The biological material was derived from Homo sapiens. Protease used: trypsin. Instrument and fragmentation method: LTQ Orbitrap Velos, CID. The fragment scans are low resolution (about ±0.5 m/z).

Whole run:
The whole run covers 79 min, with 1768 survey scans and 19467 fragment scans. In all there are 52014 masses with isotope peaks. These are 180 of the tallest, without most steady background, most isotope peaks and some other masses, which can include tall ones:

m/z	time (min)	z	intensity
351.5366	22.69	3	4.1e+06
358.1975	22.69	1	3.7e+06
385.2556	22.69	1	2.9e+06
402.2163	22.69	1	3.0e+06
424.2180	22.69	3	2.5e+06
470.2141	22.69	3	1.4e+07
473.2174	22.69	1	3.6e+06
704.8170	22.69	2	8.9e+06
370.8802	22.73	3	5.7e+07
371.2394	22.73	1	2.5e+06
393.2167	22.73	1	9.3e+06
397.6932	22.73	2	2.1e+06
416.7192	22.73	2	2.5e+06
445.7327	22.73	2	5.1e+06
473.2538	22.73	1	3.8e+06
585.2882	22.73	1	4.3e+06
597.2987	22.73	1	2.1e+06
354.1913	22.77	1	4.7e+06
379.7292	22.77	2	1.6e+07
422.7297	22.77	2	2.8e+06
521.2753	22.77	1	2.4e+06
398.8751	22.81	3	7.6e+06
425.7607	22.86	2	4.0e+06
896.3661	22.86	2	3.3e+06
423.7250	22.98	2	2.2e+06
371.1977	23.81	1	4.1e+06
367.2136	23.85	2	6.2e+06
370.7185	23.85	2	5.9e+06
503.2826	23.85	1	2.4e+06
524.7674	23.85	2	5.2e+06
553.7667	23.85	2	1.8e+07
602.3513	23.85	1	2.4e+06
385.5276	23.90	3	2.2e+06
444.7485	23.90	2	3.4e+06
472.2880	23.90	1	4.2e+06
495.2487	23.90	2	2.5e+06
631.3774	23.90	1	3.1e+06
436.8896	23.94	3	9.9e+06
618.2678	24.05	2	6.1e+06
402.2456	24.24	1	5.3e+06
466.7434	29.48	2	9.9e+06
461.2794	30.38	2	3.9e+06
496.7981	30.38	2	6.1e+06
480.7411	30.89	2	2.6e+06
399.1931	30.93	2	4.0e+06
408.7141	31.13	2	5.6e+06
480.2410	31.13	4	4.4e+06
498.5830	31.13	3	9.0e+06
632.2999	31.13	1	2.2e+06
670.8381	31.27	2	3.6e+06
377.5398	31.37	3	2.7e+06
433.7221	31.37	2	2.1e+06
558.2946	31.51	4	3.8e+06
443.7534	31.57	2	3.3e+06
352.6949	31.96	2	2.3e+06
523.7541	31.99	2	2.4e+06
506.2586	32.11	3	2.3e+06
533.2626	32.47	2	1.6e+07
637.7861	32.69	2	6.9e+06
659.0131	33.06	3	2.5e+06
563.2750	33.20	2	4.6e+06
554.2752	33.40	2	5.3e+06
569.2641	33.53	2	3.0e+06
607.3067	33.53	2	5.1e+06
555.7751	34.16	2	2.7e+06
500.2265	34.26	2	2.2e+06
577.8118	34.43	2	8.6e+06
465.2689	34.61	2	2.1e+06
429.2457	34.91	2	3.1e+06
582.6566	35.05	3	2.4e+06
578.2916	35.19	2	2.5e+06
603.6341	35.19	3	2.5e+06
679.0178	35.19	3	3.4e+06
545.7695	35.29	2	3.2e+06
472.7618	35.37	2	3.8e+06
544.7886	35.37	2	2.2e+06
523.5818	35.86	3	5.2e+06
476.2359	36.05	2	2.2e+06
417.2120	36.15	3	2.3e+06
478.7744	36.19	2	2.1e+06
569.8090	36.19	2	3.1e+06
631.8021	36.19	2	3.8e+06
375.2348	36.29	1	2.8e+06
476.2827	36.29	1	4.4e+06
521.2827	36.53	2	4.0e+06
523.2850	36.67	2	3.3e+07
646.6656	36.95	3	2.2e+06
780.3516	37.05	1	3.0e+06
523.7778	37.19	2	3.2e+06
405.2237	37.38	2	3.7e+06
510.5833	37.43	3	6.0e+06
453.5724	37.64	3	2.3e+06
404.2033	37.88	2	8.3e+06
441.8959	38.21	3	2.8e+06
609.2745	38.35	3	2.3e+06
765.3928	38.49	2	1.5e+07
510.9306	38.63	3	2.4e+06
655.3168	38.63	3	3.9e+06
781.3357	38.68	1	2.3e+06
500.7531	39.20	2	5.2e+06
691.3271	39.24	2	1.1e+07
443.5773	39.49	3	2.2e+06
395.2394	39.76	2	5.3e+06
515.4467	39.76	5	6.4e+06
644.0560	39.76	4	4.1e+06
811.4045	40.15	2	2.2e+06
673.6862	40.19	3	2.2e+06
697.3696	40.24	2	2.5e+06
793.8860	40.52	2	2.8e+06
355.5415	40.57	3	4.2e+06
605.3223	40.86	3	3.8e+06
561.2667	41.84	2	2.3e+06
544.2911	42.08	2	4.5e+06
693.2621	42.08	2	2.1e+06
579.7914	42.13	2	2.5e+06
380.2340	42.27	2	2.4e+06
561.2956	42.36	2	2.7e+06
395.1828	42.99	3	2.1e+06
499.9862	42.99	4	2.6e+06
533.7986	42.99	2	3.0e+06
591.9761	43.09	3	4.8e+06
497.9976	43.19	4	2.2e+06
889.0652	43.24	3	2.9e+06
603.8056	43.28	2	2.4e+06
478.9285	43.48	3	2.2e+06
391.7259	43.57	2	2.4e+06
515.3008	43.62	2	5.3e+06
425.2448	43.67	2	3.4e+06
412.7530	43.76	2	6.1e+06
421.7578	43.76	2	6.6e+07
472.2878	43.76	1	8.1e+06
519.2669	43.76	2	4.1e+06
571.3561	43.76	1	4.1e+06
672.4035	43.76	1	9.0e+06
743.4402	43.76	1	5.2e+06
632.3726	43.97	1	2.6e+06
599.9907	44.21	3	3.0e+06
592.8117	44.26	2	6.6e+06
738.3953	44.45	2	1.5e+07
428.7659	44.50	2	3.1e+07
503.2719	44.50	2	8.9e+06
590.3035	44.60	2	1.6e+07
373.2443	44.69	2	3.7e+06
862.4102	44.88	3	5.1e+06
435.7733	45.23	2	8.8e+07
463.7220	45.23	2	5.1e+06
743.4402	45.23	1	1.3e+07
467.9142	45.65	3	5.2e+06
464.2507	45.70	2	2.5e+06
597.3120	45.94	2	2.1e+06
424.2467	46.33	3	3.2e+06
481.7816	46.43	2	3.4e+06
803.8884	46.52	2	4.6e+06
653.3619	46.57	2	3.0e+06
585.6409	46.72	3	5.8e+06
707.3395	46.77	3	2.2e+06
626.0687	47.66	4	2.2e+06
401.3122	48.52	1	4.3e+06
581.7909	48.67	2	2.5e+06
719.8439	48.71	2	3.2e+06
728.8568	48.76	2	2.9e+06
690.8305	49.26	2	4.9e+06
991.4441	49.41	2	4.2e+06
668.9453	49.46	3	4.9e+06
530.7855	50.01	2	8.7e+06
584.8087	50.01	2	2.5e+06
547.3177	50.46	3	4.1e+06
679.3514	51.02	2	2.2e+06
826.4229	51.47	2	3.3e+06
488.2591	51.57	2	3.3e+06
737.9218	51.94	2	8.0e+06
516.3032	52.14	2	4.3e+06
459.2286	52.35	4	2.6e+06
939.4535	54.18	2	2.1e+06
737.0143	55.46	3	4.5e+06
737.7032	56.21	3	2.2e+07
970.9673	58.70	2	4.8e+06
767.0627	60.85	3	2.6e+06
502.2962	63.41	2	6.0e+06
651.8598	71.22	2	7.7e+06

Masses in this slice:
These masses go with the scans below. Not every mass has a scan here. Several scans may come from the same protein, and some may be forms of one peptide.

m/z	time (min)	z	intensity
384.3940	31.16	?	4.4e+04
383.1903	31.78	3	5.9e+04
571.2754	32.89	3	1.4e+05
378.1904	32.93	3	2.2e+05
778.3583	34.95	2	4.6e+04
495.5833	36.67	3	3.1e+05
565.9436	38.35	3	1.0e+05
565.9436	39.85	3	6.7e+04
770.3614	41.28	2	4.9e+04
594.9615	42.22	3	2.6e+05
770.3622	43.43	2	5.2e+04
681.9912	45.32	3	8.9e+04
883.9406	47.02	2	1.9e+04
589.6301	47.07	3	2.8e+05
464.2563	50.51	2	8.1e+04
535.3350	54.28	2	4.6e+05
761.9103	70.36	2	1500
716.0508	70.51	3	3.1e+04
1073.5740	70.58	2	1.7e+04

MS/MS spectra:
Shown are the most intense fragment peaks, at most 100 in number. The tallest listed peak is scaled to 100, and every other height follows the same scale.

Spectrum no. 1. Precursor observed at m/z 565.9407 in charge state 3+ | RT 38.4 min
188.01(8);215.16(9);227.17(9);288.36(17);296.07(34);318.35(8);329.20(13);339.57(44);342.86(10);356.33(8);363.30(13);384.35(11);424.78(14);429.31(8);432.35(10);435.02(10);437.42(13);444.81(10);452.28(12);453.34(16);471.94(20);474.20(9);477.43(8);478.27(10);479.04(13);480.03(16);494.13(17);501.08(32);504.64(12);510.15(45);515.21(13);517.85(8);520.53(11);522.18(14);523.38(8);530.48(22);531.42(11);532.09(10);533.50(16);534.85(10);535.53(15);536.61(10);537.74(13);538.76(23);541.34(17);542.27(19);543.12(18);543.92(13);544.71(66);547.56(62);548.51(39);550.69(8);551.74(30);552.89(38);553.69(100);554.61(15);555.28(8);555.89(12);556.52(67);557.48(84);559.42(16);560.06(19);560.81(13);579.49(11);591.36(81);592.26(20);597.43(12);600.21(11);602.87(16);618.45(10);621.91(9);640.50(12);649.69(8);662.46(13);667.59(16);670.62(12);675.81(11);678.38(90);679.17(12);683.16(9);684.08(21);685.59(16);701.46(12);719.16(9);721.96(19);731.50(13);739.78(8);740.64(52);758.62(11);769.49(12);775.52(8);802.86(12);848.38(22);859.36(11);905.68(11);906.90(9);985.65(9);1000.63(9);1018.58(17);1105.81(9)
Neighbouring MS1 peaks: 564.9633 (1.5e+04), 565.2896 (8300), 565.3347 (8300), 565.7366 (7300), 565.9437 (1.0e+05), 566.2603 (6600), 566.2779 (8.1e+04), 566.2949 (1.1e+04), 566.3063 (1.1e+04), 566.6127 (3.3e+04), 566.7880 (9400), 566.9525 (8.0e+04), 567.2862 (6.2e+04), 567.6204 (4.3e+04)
Annotation:
ion	m/z
y(3)	363.30
y(4)	494.13
y(5)	591.36
y(5)++	296.07
y(6)	678.38
b(3)	384.35
b(8)++	453.34
b(9)	1018.58
b(9)++	510.15
b(10)++	553.69
b(12)++	667.59
a(3)	356.33
y(8)++ or b(7)++	424.78
b(7) or y(8)	848.38
prec-H2O+++	560.06
y(5) iso1	592.26
Best match: RINM[+15.9949]TDTGISPMSTR (0.98)
Protein: Sarcoma antigen 1 (SAGE1, Q9NXZ1)

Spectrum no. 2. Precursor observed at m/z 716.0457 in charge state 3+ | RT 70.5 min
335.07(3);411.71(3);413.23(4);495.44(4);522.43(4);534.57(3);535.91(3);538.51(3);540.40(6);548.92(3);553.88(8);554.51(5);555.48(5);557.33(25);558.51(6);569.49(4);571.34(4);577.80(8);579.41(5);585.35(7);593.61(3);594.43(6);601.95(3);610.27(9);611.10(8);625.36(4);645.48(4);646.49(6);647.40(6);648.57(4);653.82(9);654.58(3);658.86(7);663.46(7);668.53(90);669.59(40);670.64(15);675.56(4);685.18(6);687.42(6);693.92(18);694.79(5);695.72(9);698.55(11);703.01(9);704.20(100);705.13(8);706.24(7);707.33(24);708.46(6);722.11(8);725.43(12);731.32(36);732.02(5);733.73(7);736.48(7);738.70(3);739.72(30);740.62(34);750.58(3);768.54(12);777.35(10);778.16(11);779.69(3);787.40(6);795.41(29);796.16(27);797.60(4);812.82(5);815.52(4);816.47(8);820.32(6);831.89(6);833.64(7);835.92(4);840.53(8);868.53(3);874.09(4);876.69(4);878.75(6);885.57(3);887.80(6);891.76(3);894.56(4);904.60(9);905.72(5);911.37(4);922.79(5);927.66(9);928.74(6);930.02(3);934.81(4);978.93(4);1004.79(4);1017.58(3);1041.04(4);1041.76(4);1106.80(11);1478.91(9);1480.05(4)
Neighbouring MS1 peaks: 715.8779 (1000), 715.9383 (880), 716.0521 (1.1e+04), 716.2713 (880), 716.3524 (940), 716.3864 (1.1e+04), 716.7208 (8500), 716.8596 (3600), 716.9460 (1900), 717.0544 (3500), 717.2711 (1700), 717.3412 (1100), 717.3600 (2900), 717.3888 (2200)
Annotation:
ion	m/z
y(4)	571.34
y(5)	668.53
y(6)	739.72
y(7)	840.53
y(8)	927.66
y(15)++	795.41
b(5)	557.33
b(7)	725.43
b(11)	1106.80
b(12)++	610.27
b(14)++	704.20
b(15)	1478.91
b(5)-NH3	540.40
b(7)-H2O	707.33
b(14)-H2O++	695.72
b(15)-H2O++	731.32
b(13)++ or y(12)-H2O++	653.82
b(5) iso1	558.51
y(5) iso1	669.59
y(8) iso1	928.74
b(15) iso1	1480.05
Best match: INNSQPAPGNILSTAPPWLR (0.99)
Protein: Sarcoma antigen 1 (SAGE1, Q9NXZ1)

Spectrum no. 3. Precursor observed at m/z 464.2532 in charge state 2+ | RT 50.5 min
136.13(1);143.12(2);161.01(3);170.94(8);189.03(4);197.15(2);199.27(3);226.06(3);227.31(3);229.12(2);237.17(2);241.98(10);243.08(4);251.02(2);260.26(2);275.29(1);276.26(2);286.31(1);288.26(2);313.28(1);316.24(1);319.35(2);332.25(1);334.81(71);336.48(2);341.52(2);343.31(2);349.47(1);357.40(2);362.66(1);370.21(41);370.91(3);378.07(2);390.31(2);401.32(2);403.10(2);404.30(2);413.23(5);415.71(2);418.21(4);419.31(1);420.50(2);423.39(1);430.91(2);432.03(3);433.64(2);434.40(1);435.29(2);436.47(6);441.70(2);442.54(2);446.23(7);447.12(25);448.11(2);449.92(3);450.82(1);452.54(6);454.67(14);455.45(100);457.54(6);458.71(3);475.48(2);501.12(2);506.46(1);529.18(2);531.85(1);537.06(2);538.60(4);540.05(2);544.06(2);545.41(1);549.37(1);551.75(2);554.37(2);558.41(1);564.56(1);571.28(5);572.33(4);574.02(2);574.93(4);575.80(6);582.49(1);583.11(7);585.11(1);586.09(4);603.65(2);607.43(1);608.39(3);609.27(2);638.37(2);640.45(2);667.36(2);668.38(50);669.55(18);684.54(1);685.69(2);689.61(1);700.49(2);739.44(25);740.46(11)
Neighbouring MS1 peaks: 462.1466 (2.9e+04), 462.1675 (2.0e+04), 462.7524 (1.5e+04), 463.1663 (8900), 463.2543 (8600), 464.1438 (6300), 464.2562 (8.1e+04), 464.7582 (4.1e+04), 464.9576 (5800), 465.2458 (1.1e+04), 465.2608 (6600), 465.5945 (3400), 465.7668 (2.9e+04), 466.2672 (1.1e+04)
Against scan 2, this peptide measures about 1218.62 Da lighter. Recurring here: scan 2's y(4), y(5) and y(6).
Annotation:
ion	m/z
y(2)	288.26
y(4)	571.28
y(5)	668.38
y(5)++	334.81
y(6)	739.44
y(6)++	370.21
b(2)	189.03
b(2)-H2O	170.94
b(3)-H2O	241.98
a(2)	161.01
prec-H2O++	455.45
y(5) iso1	669.55
y(6) iso1	740.46
Best match: STAPPWLR (0.99)
Protein: Sarcoma antigen 1 (SAGE1, Q9NXZ1) (or a close relative)

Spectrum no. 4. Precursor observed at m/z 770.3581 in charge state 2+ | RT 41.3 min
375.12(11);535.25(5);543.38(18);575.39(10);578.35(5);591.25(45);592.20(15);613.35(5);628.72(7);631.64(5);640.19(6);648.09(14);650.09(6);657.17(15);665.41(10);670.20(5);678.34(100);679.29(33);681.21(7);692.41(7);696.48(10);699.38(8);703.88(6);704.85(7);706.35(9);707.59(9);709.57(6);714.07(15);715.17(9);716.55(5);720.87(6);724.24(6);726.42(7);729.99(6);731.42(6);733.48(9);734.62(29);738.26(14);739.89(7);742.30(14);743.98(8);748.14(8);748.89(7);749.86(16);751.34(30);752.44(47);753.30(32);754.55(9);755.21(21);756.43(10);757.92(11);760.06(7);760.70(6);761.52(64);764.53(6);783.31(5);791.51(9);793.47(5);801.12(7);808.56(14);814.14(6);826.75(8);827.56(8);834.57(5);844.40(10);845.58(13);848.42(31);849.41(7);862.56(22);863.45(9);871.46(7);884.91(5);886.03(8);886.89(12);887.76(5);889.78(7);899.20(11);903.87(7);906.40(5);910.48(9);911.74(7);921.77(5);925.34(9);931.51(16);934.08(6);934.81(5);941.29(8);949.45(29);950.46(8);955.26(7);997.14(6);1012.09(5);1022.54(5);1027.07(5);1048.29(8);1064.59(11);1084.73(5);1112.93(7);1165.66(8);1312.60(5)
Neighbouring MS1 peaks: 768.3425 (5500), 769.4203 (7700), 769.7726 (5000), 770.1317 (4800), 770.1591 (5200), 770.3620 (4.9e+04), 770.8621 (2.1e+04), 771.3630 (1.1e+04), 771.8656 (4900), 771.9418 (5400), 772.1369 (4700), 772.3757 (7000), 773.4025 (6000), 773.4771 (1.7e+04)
Annotation:
ion	m/z
y(6)	678.34
y(7)	791.51
y(8)	848.42
y(10)	1064.59
y(11)	1165.66
y(12)	1312.60
y(13)++	714.07
b(3)	375.12
b(6)	692.41
b(8)-H2O	844.40
y(5) or b(5)	591.25
y(9)-H2O or b(9)-H2O	931.51
y(9) or b(9)	949.45
prec-H2O++	761.52
y(6) iso1	679.29
y(8) iso1	849.41
Best match: INM[+15.9949]TDTGISPMSTR (0.99)
Protein: Sarcoma antigen 1 (SAGE1, Q9NXZ1)

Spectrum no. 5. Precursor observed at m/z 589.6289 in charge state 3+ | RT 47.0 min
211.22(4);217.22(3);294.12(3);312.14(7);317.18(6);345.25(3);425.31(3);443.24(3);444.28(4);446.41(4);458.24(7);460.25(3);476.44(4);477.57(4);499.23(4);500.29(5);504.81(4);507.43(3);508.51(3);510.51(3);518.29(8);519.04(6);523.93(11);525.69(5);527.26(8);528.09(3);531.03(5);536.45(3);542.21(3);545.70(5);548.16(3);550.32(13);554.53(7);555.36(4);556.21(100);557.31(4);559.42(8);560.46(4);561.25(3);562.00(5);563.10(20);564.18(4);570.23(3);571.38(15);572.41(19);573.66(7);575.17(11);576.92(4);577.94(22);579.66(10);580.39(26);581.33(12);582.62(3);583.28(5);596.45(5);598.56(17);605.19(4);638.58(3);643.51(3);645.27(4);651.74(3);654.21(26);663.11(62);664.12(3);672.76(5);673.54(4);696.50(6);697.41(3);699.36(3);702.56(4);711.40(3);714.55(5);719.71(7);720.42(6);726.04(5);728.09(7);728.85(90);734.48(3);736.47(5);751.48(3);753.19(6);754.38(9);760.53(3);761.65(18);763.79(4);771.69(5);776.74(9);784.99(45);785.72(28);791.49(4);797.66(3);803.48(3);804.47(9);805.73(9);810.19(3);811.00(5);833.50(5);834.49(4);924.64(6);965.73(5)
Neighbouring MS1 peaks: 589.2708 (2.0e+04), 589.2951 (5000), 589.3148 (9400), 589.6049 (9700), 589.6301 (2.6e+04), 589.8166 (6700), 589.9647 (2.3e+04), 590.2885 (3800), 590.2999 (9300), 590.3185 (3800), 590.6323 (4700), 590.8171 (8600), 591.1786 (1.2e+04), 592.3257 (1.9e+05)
Annotation:
ion	m/z
y(3)	317.18
y(5)	559.42
y(10)++	563.10
y(11)++	598.56
y(12)++	663.11
y(14)++	784.99
y(14)+++	523.93
y(15)+++	556.21
b(3)	312.14
b(4)	443.24
b(5)	572.41
b(14)++	761.65
y(5) iso1	560.46
Best match: TPLMEAAENNHLEAVK (0.99)
Protein: Histone-lysine N-methyltransferase EHMT1 (EHMT1, Q9H9B1)

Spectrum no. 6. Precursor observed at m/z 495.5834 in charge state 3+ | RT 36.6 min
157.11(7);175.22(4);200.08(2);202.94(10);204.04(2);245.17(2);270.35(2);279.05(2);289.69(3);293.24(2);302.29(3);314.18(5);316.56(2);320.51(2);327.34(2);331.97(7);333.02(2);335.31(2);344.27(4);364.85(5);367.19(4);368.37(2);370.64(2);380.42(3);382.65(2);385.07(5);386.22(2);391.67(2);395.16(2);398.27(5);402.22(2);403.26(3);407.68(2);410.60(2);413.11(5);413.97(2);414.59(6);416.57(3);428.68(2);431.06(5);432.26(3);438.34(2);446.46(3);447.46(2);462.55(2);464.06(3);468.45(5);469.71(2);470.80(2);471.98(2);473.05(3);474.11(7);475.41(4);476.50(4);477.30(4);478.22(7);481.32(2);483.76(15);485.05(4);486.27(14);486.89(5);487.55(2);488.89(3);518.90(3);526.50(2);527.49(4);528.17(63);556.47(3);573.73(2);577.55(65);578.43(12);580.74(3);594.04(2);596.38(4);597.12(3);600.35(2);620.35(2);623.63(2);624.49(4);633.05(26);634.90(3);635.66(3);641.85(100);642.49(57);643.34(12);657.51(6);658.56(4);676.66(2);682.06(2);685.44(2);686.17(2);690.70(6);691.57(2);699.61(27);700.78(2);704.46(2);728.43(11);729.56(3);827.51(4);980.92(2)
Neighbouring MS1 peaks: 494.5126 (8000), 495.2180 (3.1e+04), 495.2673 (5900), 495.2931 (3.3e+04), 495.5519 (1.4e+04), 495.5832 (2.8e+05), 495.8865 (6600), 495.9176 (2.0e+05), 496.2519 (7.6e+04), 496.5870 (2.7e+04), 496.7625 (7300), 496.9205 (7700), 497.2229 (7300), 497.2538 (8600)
Annotation:
ion	m/z
y(7)	728.43
y(10)++	528.17
y(11)++	577.55
y(12)++	641.85
y(13)++	699.61
b(2)	202.94
b(3)	331.97
b(4)	431.06
b(4)-H2O	413.11
y(12)-H2O++ or y(12)-NH3++	633.05
y(7) iso1	729.56
Best match: SDEVNLVATGHQSK (0.99)
Protein: Sarcoma antigen 1 (SAGE1, Q9NXZ1)

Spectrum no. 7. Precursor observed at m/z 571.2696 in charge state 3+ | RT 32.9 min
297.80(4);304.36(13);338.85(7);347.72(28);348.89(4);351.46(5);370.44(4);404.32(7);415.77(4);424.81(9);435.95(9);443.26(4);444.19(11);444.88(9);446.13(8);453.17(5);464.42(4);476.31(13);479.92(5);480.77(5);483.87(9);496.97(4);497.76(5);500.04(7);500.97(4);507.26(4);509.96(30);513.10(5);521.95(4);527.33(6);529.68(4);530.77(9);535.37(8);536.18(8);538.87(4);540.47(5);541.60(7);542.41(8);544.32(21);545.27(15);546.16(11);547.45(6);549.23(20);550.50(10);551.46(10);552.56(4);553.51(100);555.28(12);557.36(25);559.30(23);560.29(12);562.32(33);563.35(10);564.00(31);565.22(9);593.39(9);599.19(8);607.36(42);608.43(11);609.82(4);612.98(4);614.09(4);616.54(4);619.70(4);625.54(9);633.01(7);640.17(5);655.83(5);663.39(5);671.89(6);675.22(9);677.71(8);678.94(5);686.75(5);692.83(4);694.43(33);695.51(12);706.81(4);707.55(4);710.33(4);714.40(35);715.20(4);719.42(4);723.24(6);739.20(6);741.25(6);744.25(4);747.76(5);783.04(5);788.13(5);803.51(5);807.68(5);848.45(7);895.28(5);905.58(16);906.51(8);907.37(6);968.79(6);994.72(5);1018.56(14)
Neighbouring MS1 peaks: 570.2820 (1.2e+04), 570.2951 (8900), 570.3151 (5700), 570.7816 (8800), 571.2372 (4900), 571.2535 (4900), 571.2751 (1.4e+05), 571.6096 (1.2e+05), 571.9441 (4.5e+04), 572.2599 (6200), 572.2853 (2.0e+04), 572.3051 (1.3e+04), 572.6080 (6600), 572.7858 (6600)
Relative to scan 1, the neutral mass is about 15.99 Da heavier. Recurring here: that scan's b(9), b(9)++ and b(10)++. Moved by the same mass, divided by the ion's charge: that scan's b(12)++ to 675.22, y(5) to 607.36, y(5)++ to 304.36, y(6) to 694.43.
Annotation:
ion	m/z
y(5)	607.36
y(5)++	304.36
y(6)	694.43
y(6)++	347.72
b(7)	848.45
b(7)++	424.81
b(8)	905.58
b(9)	1018.56
b(9)++	509.96
b(10)++	553.51
b(12)++	675.22
b(10)-H2O++	544.32
y(5) iso1	608.43
y(6) iso1	695.51
b(8) iso1	906.51
Best match: RINM[+15.9949]TDTGISPM[+15.9949]STR (0.99)
Protein: Sarcoma antigen 1 (SAGE1, Q9NXZ1)

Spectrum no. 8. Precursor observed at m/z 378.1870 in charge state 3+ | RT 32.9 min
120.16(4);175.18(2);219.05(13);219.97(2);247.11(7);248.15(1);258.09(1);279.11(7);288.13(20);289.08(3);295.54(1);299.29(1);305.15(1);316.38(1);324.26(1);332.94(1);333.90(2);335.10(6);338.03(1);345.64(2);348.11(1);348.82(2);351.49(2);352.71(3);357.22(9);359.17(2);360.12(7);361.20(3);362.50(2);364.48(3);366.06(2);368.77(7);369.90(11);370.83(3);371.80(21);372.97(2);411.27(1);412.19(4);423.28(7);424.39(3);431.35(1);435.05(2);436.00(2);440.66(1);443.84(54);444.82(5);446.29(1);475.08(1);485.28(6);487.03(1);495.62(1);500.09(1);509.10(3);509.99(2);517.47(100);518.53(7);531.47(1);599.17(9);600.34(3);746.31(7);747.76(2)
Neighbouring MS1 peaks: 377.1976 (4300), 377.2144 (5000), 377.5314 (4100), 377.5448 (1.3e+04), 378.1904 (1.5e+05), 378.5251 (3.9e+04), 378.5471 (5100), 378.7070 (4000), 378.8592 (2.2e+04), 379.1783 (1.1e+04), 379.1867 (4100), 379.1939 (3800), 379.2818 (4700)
Annotation:
ion	m/z
y(2)	288.13
y(6)++	369.90
y(7)++	443.84
y(8)++	517.47
b(2)	247.11
b(7)++	423.28
a(2)	219.05
imm(F)	120.16
Best match: VFM[+15.9949]AHQDLR (0.99)
Protein: Histone-lysine N-methyltransferase EHMT1 (EHMT1, Q9H9B1)

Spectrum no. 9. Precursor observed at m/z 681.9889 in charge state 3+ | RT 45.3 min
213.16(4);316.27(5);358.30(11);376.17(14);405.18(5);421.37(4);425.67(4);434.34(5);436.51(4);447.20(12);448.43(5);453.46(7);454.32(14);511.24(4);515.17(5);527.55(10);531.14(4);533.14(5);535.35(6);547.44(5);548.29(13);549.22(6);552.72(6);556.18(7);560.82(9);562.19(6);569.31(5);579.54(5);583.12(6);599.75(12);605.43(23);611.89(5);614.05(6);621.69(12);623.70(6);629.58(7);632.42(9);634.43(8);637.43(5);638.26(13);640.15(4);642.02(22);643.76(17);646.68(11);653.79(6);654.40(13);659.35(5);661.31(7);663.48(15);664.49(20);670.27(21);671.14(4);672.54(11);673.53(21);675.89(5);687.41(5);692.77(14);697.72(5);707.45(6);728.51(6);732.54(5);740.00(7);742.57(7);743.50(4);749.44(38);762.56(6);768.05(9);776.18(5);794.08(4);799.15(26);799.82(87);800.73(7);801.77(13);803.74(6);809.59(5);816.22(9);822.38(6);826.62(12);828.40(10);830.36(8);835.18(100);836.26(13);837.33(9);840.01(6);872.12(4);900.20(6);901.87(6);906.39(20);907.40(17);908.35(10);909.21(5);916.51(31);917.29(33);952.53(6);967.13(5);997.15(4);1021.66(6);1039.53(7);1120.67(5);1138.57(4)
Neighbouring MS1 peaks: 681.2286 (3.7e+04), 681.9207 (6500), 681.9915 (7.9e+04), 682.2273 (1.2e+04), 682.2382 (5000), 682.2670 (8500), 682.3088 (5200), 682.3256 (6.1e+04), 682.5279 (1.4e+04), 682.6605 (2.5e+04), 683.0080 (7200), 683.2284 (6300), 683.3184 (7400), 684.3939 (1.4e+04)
Annotation:
ion	m/z
y(7)	906.39
y(10)++	642.02
y(11)++	692.77
y(13)++	799.82
y(14)++	835.18
y(15)++	916.51
y(16)+++	643.76
b(2)	213.16
b(3)	376.17
b(4)	447.20
b(5)	548.29
b(6)	661.31
b(9)	1039.53
b(10)	1138.57
b(3)-H2O	358.30
b(5) iso1	549.22
Best match: DPYATITYNVPEEKM[+15.9949]EK (0.99)
Protein: Sarcoma antigen 1 (SAGE1, Q9NXZ1)

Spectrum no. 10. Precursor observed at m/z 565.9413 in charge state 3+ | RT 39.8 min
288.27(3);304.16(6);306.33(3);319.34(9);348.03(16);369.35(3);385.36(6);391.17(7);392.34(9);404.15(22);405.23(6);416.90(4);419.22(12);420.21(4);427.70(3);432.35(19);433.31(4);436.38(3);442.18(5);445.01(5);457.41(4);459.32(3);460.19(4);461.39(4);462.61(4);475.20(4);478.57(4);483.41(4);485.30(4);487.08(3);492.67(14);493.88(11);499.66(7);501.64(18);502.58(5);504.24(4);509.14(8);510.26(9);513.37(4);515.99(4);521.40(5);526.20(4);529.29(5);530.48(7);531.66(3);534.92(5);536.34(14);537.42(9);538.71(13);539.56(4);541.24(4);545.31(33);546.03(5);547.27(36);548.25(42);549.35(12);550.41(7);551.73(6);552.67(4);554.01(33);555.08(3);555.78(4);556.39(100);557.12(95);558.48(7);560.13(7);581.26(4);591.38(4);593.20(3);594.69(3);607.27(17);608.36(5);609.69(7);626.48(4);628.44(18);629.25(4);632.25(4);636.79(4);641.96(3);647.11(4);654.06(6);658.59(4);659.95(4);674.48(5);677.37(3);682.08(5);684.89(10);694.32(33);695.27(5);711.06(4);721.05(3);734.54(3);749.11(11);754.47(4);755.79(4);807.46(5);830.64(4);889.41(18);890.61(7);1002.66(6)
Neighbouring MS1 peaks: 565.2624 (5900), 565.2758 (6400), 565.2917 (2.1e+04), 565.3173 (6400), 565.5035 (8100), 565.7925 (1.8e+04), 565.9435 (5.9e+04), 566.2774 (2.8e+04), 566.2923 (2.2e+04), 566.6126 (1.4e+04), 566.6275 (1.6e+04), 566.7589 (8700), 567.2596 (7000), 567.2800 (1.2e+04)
Against scan 7, this peptide measures about 15.98 Da lighter. Recurring here: that scan's y(5) and y(6). Moved by the same mass, divided by the ion's charge: that scan's b(8) to 889.41, b(9)++ to 501.64, b(10)++ to 545.31.
Annotation:
ion	m/z
y(4)	510.26
y(5)	607.27
y(6)	694.32
y(7)	807.46
y(7)++	404.15
b(8)	889.41
b(9)++	501.64
b(10)++	545.31
b(9)-H2O++	492.67
b(10)-H2O++	536.34
y(5) iso1	608.36
y(6) iso1	695.27
b(8) iso1	890.61
Best match: RINMTDTGISPM[+15.9949]STR (0.99)
Protein: Sarcoma antigen 1 (SAGE1, Q9NXZ1)

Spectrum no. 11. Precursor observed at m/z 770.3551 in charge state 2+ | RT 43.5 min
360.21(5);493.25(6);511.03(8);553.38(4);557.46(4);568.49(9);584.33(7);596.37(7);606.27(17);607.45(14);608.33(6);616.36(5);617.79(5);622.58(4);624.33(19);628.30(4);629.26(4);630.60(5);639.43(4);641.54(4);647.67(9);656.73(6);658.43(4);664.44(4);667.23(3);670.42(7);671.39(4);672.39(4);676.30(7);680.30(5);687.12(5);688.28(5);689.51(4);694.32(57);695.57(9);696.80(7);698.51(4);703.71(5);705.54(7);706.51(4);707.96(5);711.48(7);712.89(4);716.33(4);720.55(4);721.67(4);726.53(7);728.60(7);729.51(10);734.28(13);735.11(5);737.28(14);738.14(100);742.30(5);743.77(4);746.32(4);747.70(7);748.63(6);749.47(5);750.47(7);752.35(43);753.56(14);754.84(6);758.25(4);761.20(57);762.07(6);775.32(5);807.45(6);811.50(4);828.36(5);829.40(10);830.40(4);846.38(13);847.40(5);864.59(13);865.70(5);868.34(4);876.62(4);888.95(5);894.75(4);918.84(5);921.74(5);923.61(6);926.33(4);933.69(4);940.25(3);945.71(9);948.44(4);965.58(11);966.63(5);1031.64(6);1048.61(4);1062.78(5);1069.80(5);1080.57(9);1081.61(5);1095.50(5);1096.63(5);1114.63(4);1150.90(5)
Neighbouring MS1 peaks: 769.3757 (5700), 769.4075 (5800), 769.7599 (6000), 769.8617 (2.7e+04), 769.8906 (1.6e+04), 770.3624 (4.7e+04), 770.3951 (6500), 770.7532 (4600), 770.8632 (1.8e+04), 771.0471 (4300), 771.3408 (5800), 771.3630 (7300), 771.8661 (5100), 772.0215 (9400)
Annotation:
ion	m/z
y(6)	694.32
y(7)	807.45
y(8)	864.59
y(9)	965.58
y(10)	1080.57
b(8)	846.38
b(6)-H2O	658.43
b(7)-NH3	716.33
b(8)-NH3	829.40
prec-H2O++	761.20
b(8)-NH3 iso1	830.40
y(8) iso1	865.70
y(9) iso1	966.63
y(10) iso1	1081.61
Best match: INMTDTGISPM[+15.9949]STR (0.99)
Protein: Sarcoma antigen 1 (SAGE1, Q9NXZ1)

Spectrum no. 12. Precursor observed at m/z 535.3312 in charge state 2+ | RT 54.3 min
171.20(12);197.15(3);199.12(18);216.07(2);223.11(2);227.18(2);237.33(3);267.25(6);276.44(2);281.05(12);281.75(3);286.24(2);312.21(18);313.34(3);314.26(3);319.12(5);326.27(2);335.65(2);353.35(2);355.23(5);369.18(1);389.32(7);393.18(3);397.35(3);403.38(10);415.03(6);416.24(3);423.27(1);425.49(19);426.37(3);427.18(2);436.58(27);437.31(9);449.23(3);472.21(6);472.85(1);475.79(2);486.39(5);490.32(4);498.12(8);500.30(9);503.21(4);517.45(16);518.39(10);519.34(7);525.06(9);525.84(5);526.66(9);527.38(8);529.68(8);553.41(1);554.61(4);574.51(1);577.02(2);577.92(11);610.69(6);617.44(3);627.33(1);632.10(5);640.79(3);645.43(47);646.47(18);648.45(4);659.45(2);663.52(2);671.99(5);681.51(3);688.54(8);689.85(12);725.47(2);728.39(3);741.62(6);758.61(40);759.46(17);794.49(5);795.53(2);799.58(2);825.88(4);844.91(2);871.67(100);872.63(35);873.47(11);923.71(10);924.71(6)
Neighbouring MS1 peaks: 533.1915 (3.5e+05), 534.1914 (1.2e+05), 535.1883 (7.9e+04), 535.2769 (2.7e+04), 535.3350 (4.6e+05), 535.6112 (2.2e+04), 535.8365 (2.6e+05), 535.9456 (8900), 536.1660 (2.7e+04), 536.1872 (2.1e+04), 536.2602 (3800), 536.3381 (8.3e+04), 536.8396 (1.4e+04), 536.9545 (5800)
Annotation:
ion	m/z
y(3)	389.32
y(4)	517.45
y(5)	645.43
y(6)	758.61
y(7)	871.67
y(7)++	436.58
b(3)	312.21
b(4)	425.49
b(6)	681.51
b(8)	923.71
y(6)-NH3	741.62
b(6)-H2O	663.52
a(2)	171.20
prec-H2O++	526.66
b(4) iso1	426.37
y(5) iso1	646.47
y(6) iso1	759.46
y(7) iso1	872.63
b(8) iso1	924.71
Best match: VVLIQQLEK (0.99)
Protein: Sarcoma antigen 1 (SAGE1, Q9NXZ1)

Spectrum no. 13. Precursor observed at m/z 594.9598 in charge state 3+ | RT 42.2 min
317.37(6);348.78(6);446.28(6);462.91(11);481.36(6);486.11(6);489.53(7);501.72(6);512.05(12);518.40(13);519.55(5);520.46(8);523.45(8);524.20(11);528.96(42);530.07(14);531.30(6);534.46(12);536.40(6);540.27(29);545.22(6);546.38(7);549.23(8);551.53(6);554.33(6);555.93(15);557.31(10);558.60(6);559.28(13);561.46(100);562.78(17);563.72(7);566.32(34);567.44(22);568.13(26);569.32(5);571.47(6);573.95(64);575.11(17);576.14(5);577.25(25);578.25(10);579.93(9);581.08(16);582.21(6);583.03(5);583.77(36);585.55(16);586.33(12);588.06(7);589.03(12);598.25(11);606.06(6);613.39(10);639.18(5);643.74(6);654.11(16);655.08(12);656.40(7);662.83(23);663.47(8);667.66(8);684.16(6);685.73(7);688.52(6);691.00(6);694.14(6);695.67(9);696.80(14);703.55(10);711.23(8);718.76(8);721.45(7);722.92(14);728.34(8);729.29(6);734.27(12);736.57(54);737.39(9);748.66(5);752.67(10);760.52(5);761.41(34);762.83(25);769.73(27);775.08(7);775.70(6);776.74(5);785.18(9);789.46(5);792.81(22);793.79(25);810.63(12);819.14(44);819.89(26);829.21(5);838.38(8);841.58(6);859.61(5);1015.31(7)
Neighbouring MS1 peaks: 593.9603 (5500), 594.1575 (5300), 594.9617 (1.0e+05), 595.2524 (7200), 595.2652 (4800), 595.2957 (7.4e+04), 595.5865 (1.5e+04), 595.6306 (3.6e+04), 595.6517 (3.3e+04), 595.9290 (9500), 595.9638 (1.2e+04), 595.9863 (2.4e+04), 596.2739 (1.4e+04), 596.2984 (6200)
Against scan 5, the neutral mass is about 15.99 Da heavier. The peaks in common include that scan's y(5), y(10)++, y(11)++ and y(12)++. Shifted by that mass, divided by the ion's charge: that scan's b(14)++ to 769.73, y(14)++ to 792.81, y(14)+++ to 528.96, y(15)+++ to 561.46.
Annotation:
ion	m/z
y(4)	446.28
y(5)	559.28
y(8)++	462.91
y(10)++	562.78
y(11)++	598.25
y(12)++	662.83
y(13)++	736.57
y(14)++	792.81
y(14)+++	528.96
y(15)+++	561.46
b(14)++	769.73
b(15)++	819.14
Best match: TPLM[+15.9949]EAAENNHLEAVK (0.99)
Protein: Histone-lysine N-methyltransferase EHMT1 (EHMT1, Q9H9B1)

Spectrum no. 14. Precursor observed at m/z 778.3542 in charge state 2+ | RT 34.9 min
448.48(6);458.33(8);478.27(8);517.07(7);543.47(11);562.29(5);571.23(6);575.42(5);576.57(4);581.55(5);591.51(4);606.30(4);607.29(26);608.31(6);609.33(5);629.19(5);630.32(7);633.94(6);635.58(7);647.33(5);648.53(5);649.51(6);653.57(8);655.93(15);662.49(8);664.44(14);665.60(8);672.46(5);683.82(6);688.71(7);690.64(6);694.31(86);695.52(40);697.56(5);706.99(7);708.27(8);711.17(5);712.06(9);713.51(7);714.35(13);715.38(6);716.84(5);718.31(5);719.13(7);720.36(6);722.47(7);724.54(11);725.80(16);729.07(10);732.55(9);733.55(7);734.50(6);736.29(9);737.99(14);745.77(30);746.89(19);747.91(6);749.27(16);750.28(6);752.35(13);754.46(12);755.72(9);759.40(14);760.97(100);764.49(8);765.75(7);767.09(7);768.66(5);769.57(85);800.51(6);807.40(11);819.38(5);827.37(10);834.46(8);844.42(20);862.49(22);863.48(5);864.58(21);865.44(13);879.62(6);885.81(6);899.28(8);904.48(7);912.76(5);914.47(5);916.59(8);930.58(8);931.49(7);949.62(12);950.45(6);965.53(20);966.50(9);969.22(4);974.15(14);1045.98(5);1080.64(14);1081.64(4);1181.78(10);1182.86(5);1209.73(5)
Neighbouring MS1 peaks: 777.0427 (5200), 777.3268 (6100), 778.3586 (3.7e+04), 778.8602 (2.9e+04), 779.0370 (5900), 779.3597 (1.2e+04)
Relative to scan 4, this peptide measures about 15.99 Da heavier. Shifted by that mass: that scan's y(6) to 694.31, y(7) to 807.40, y(8) to 864.58, y(10) to 1080.64, y(11) to 1181.78.
Annotation:
ion	m/z
y(5)	607.29
y(6)	694.31
y(7)	807.40
y(8)	864.58
y(9)	965.53
y(10)	1080.64
y(11)	1181.78
b(7)	749.27
b(8)	862.49
b(9)	949.62
b(4)-H2O	458.33
b(8)-H2O	844.42
a(6)	664.44
prec-H2O++	769.57
y(5) iso1	608.31
b(7) iso1	750.28
b(8) iso1	863.48
y(8) iso1	865.44
b(9) iso1	950.45
y(9) iso1	966.50
y(10) iso1	1081.64
y(11) iso1	1182.86
Best match: INM[+15.9949]TDTGISPM[+15.9949]STR (0.99)
Protein: Sarcoma antigen 1 (SAGE1, Q9NXZ1)

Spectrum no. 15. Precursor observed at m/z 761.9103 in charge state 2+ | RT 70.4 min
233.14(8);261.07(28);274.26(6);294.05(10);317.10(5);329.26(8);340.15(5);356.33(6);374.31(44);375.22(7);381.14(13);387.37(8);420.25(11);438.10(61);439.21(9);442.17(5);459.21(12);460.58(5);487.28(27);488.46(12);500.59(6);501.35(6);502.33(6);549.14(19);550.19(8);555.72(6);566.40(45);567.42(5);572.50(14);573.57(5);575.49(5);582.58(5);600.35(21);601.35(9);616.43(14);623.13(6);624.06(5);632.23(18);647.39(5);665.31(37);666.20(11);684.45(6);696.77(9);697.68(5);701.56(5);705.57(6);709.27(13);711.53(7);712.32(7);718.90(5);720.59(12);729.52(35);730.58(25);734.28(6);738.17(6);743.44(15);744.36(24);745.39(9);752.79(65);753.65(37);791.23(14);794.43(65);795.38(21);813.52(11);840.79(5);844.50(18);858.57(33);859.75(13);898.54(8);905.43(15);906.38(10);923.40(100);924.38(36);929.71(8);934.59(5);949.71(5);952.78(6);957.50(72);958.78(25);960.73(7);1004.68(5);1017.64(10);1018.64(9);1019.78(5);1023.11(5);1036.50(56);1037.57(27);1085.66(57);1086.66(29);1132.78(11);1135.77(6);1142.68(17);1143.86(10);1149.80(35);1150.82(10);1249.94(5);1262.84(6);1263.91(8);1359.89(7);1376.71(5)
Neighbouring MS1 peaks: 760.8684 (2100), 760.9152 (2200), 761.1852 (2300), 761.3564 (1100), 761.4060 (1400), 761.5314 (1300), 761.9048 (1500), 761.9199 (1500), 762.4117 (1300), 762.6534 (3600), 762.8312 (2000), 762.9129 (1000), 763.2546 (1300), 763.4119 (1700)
Annotation:
ion	m/z
y(2)	294.05
y(3)	381.14
y(4)	438.10
y(5)	566.40
y(6)	665.31
y(7)	794.43
y(8)	923.40
y(9)	1036.50
y(10)	1149.80
y(10)++	575.49
y(11)	1262.84
y(12)++	705.57
b(2)	261.07
b(3)	374.31
b(4)	487.28
b(5)	600.35
b(6)	729.52
b(7)	858.57
b(8)	957.50
b(9)	1085.66
b(10)	1142.68
b(12)	1376.71
y(4)-H2O	420.25
y(5)-NH3	549.14
y(6)-H2O	647.39
y(8)-H2O	905.43
b(3)-H2O	356.33
b(5)-H2O	582.58
b(6)-H2O	711.53
a(2)	233.14
a(4)	459.21
a(5)	572.50
prec-H2O++	752.79
b(3) iso1	375.22
y(4) iso1	439.21
b(4) iso1	488.46
y(5)-NH3 iso1	550.19
y(5) iso1	567.42
b(5) iso1	601.35
y(6) iso1	666.20
y(7) iso1	795.38
b(7) iso1	859.75
y(8)-H2O iso1	906.38
y(8) iso1	924.38
y(9) iso1	1037.57
b(9) iso1	1086.66
b(10) iso1	1143.86
y(10) iso1	1150.82
Best match: IFILLEEVQGSM[+15.9949]K (0.99)
Protein: Sarcoma antigen 1 (SAGE1, Q9NXZ1)

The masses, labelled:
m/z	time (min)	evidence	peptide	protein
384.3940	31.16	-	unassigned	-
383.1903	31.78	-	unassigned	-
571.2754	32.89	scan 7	RINM[+15.9949]TDTGISPM[+15.9949]STR	SAGE1
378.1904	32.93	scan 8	VFM[+15.9949]AHQDLR	EHMT1
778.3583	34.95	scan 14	INM[+15.9949]TDTGISPM[+15.9949]STR	SAGE1
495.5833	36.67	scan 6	SDEVNLVATGHQSK	SAGE1
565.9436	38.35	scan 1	RINM[+15.9949]TDTGISPMSTR	SAGE1
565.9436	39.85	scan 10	RINMTDTGISPM[+15.9949]STR	SAGE1
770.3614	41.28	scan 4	INM[+15.9949]TDTGISPMSTR	SAGE1
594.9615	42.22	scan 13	TPLM[+15.9949]EAAENNHLEAVK	EHMT1
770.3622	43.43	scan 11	INMTDTGISPM[+15.9949]STR	SAGE1
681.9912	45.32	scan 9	DPYATITYNVPEEKM[+15.9949]EK	SAGE1
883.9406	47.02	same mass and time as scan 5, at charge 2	TPLMEAAENNHLEAVK	EHMT1
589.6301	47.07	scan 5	TPLMEAAENNHLEAVK	EHMT1
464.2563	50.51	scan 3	STAPPWLR	SAGE1 (or a close relative)
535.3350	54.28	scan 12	VVLIQQLEK	SAGE1
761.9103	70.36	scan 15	IFILLEEVQGSM[+15.9949]K	SAGE1
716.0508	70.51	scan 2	INNSQPAPGNILSTAPPWLR	SAGE1
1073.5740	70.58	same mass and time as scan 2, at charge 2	INNSQPAPGNILSTAPPWLR	SAGE1

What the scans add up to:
- Scans 1, 2, 3, 4, 6, 7, 9, 10, 11, 12, 14 and 15: 8 peptides of Sarcoma antigen 1 (SAGE1, Q9NXZ1). These scans cover residues 33-46, 229-260, 634-653, 845-857 and 876-884 of its 904 residues. 1 of the peptides could also come from a close relative.
- Scans 5, 8 and 13: 2 peptides of Histone-lysine N-methyltransferase EHMT1 (EHMT1, Q9H9B1). These scans cover residues 808-823 and 1212-1220 of its 1298 residues.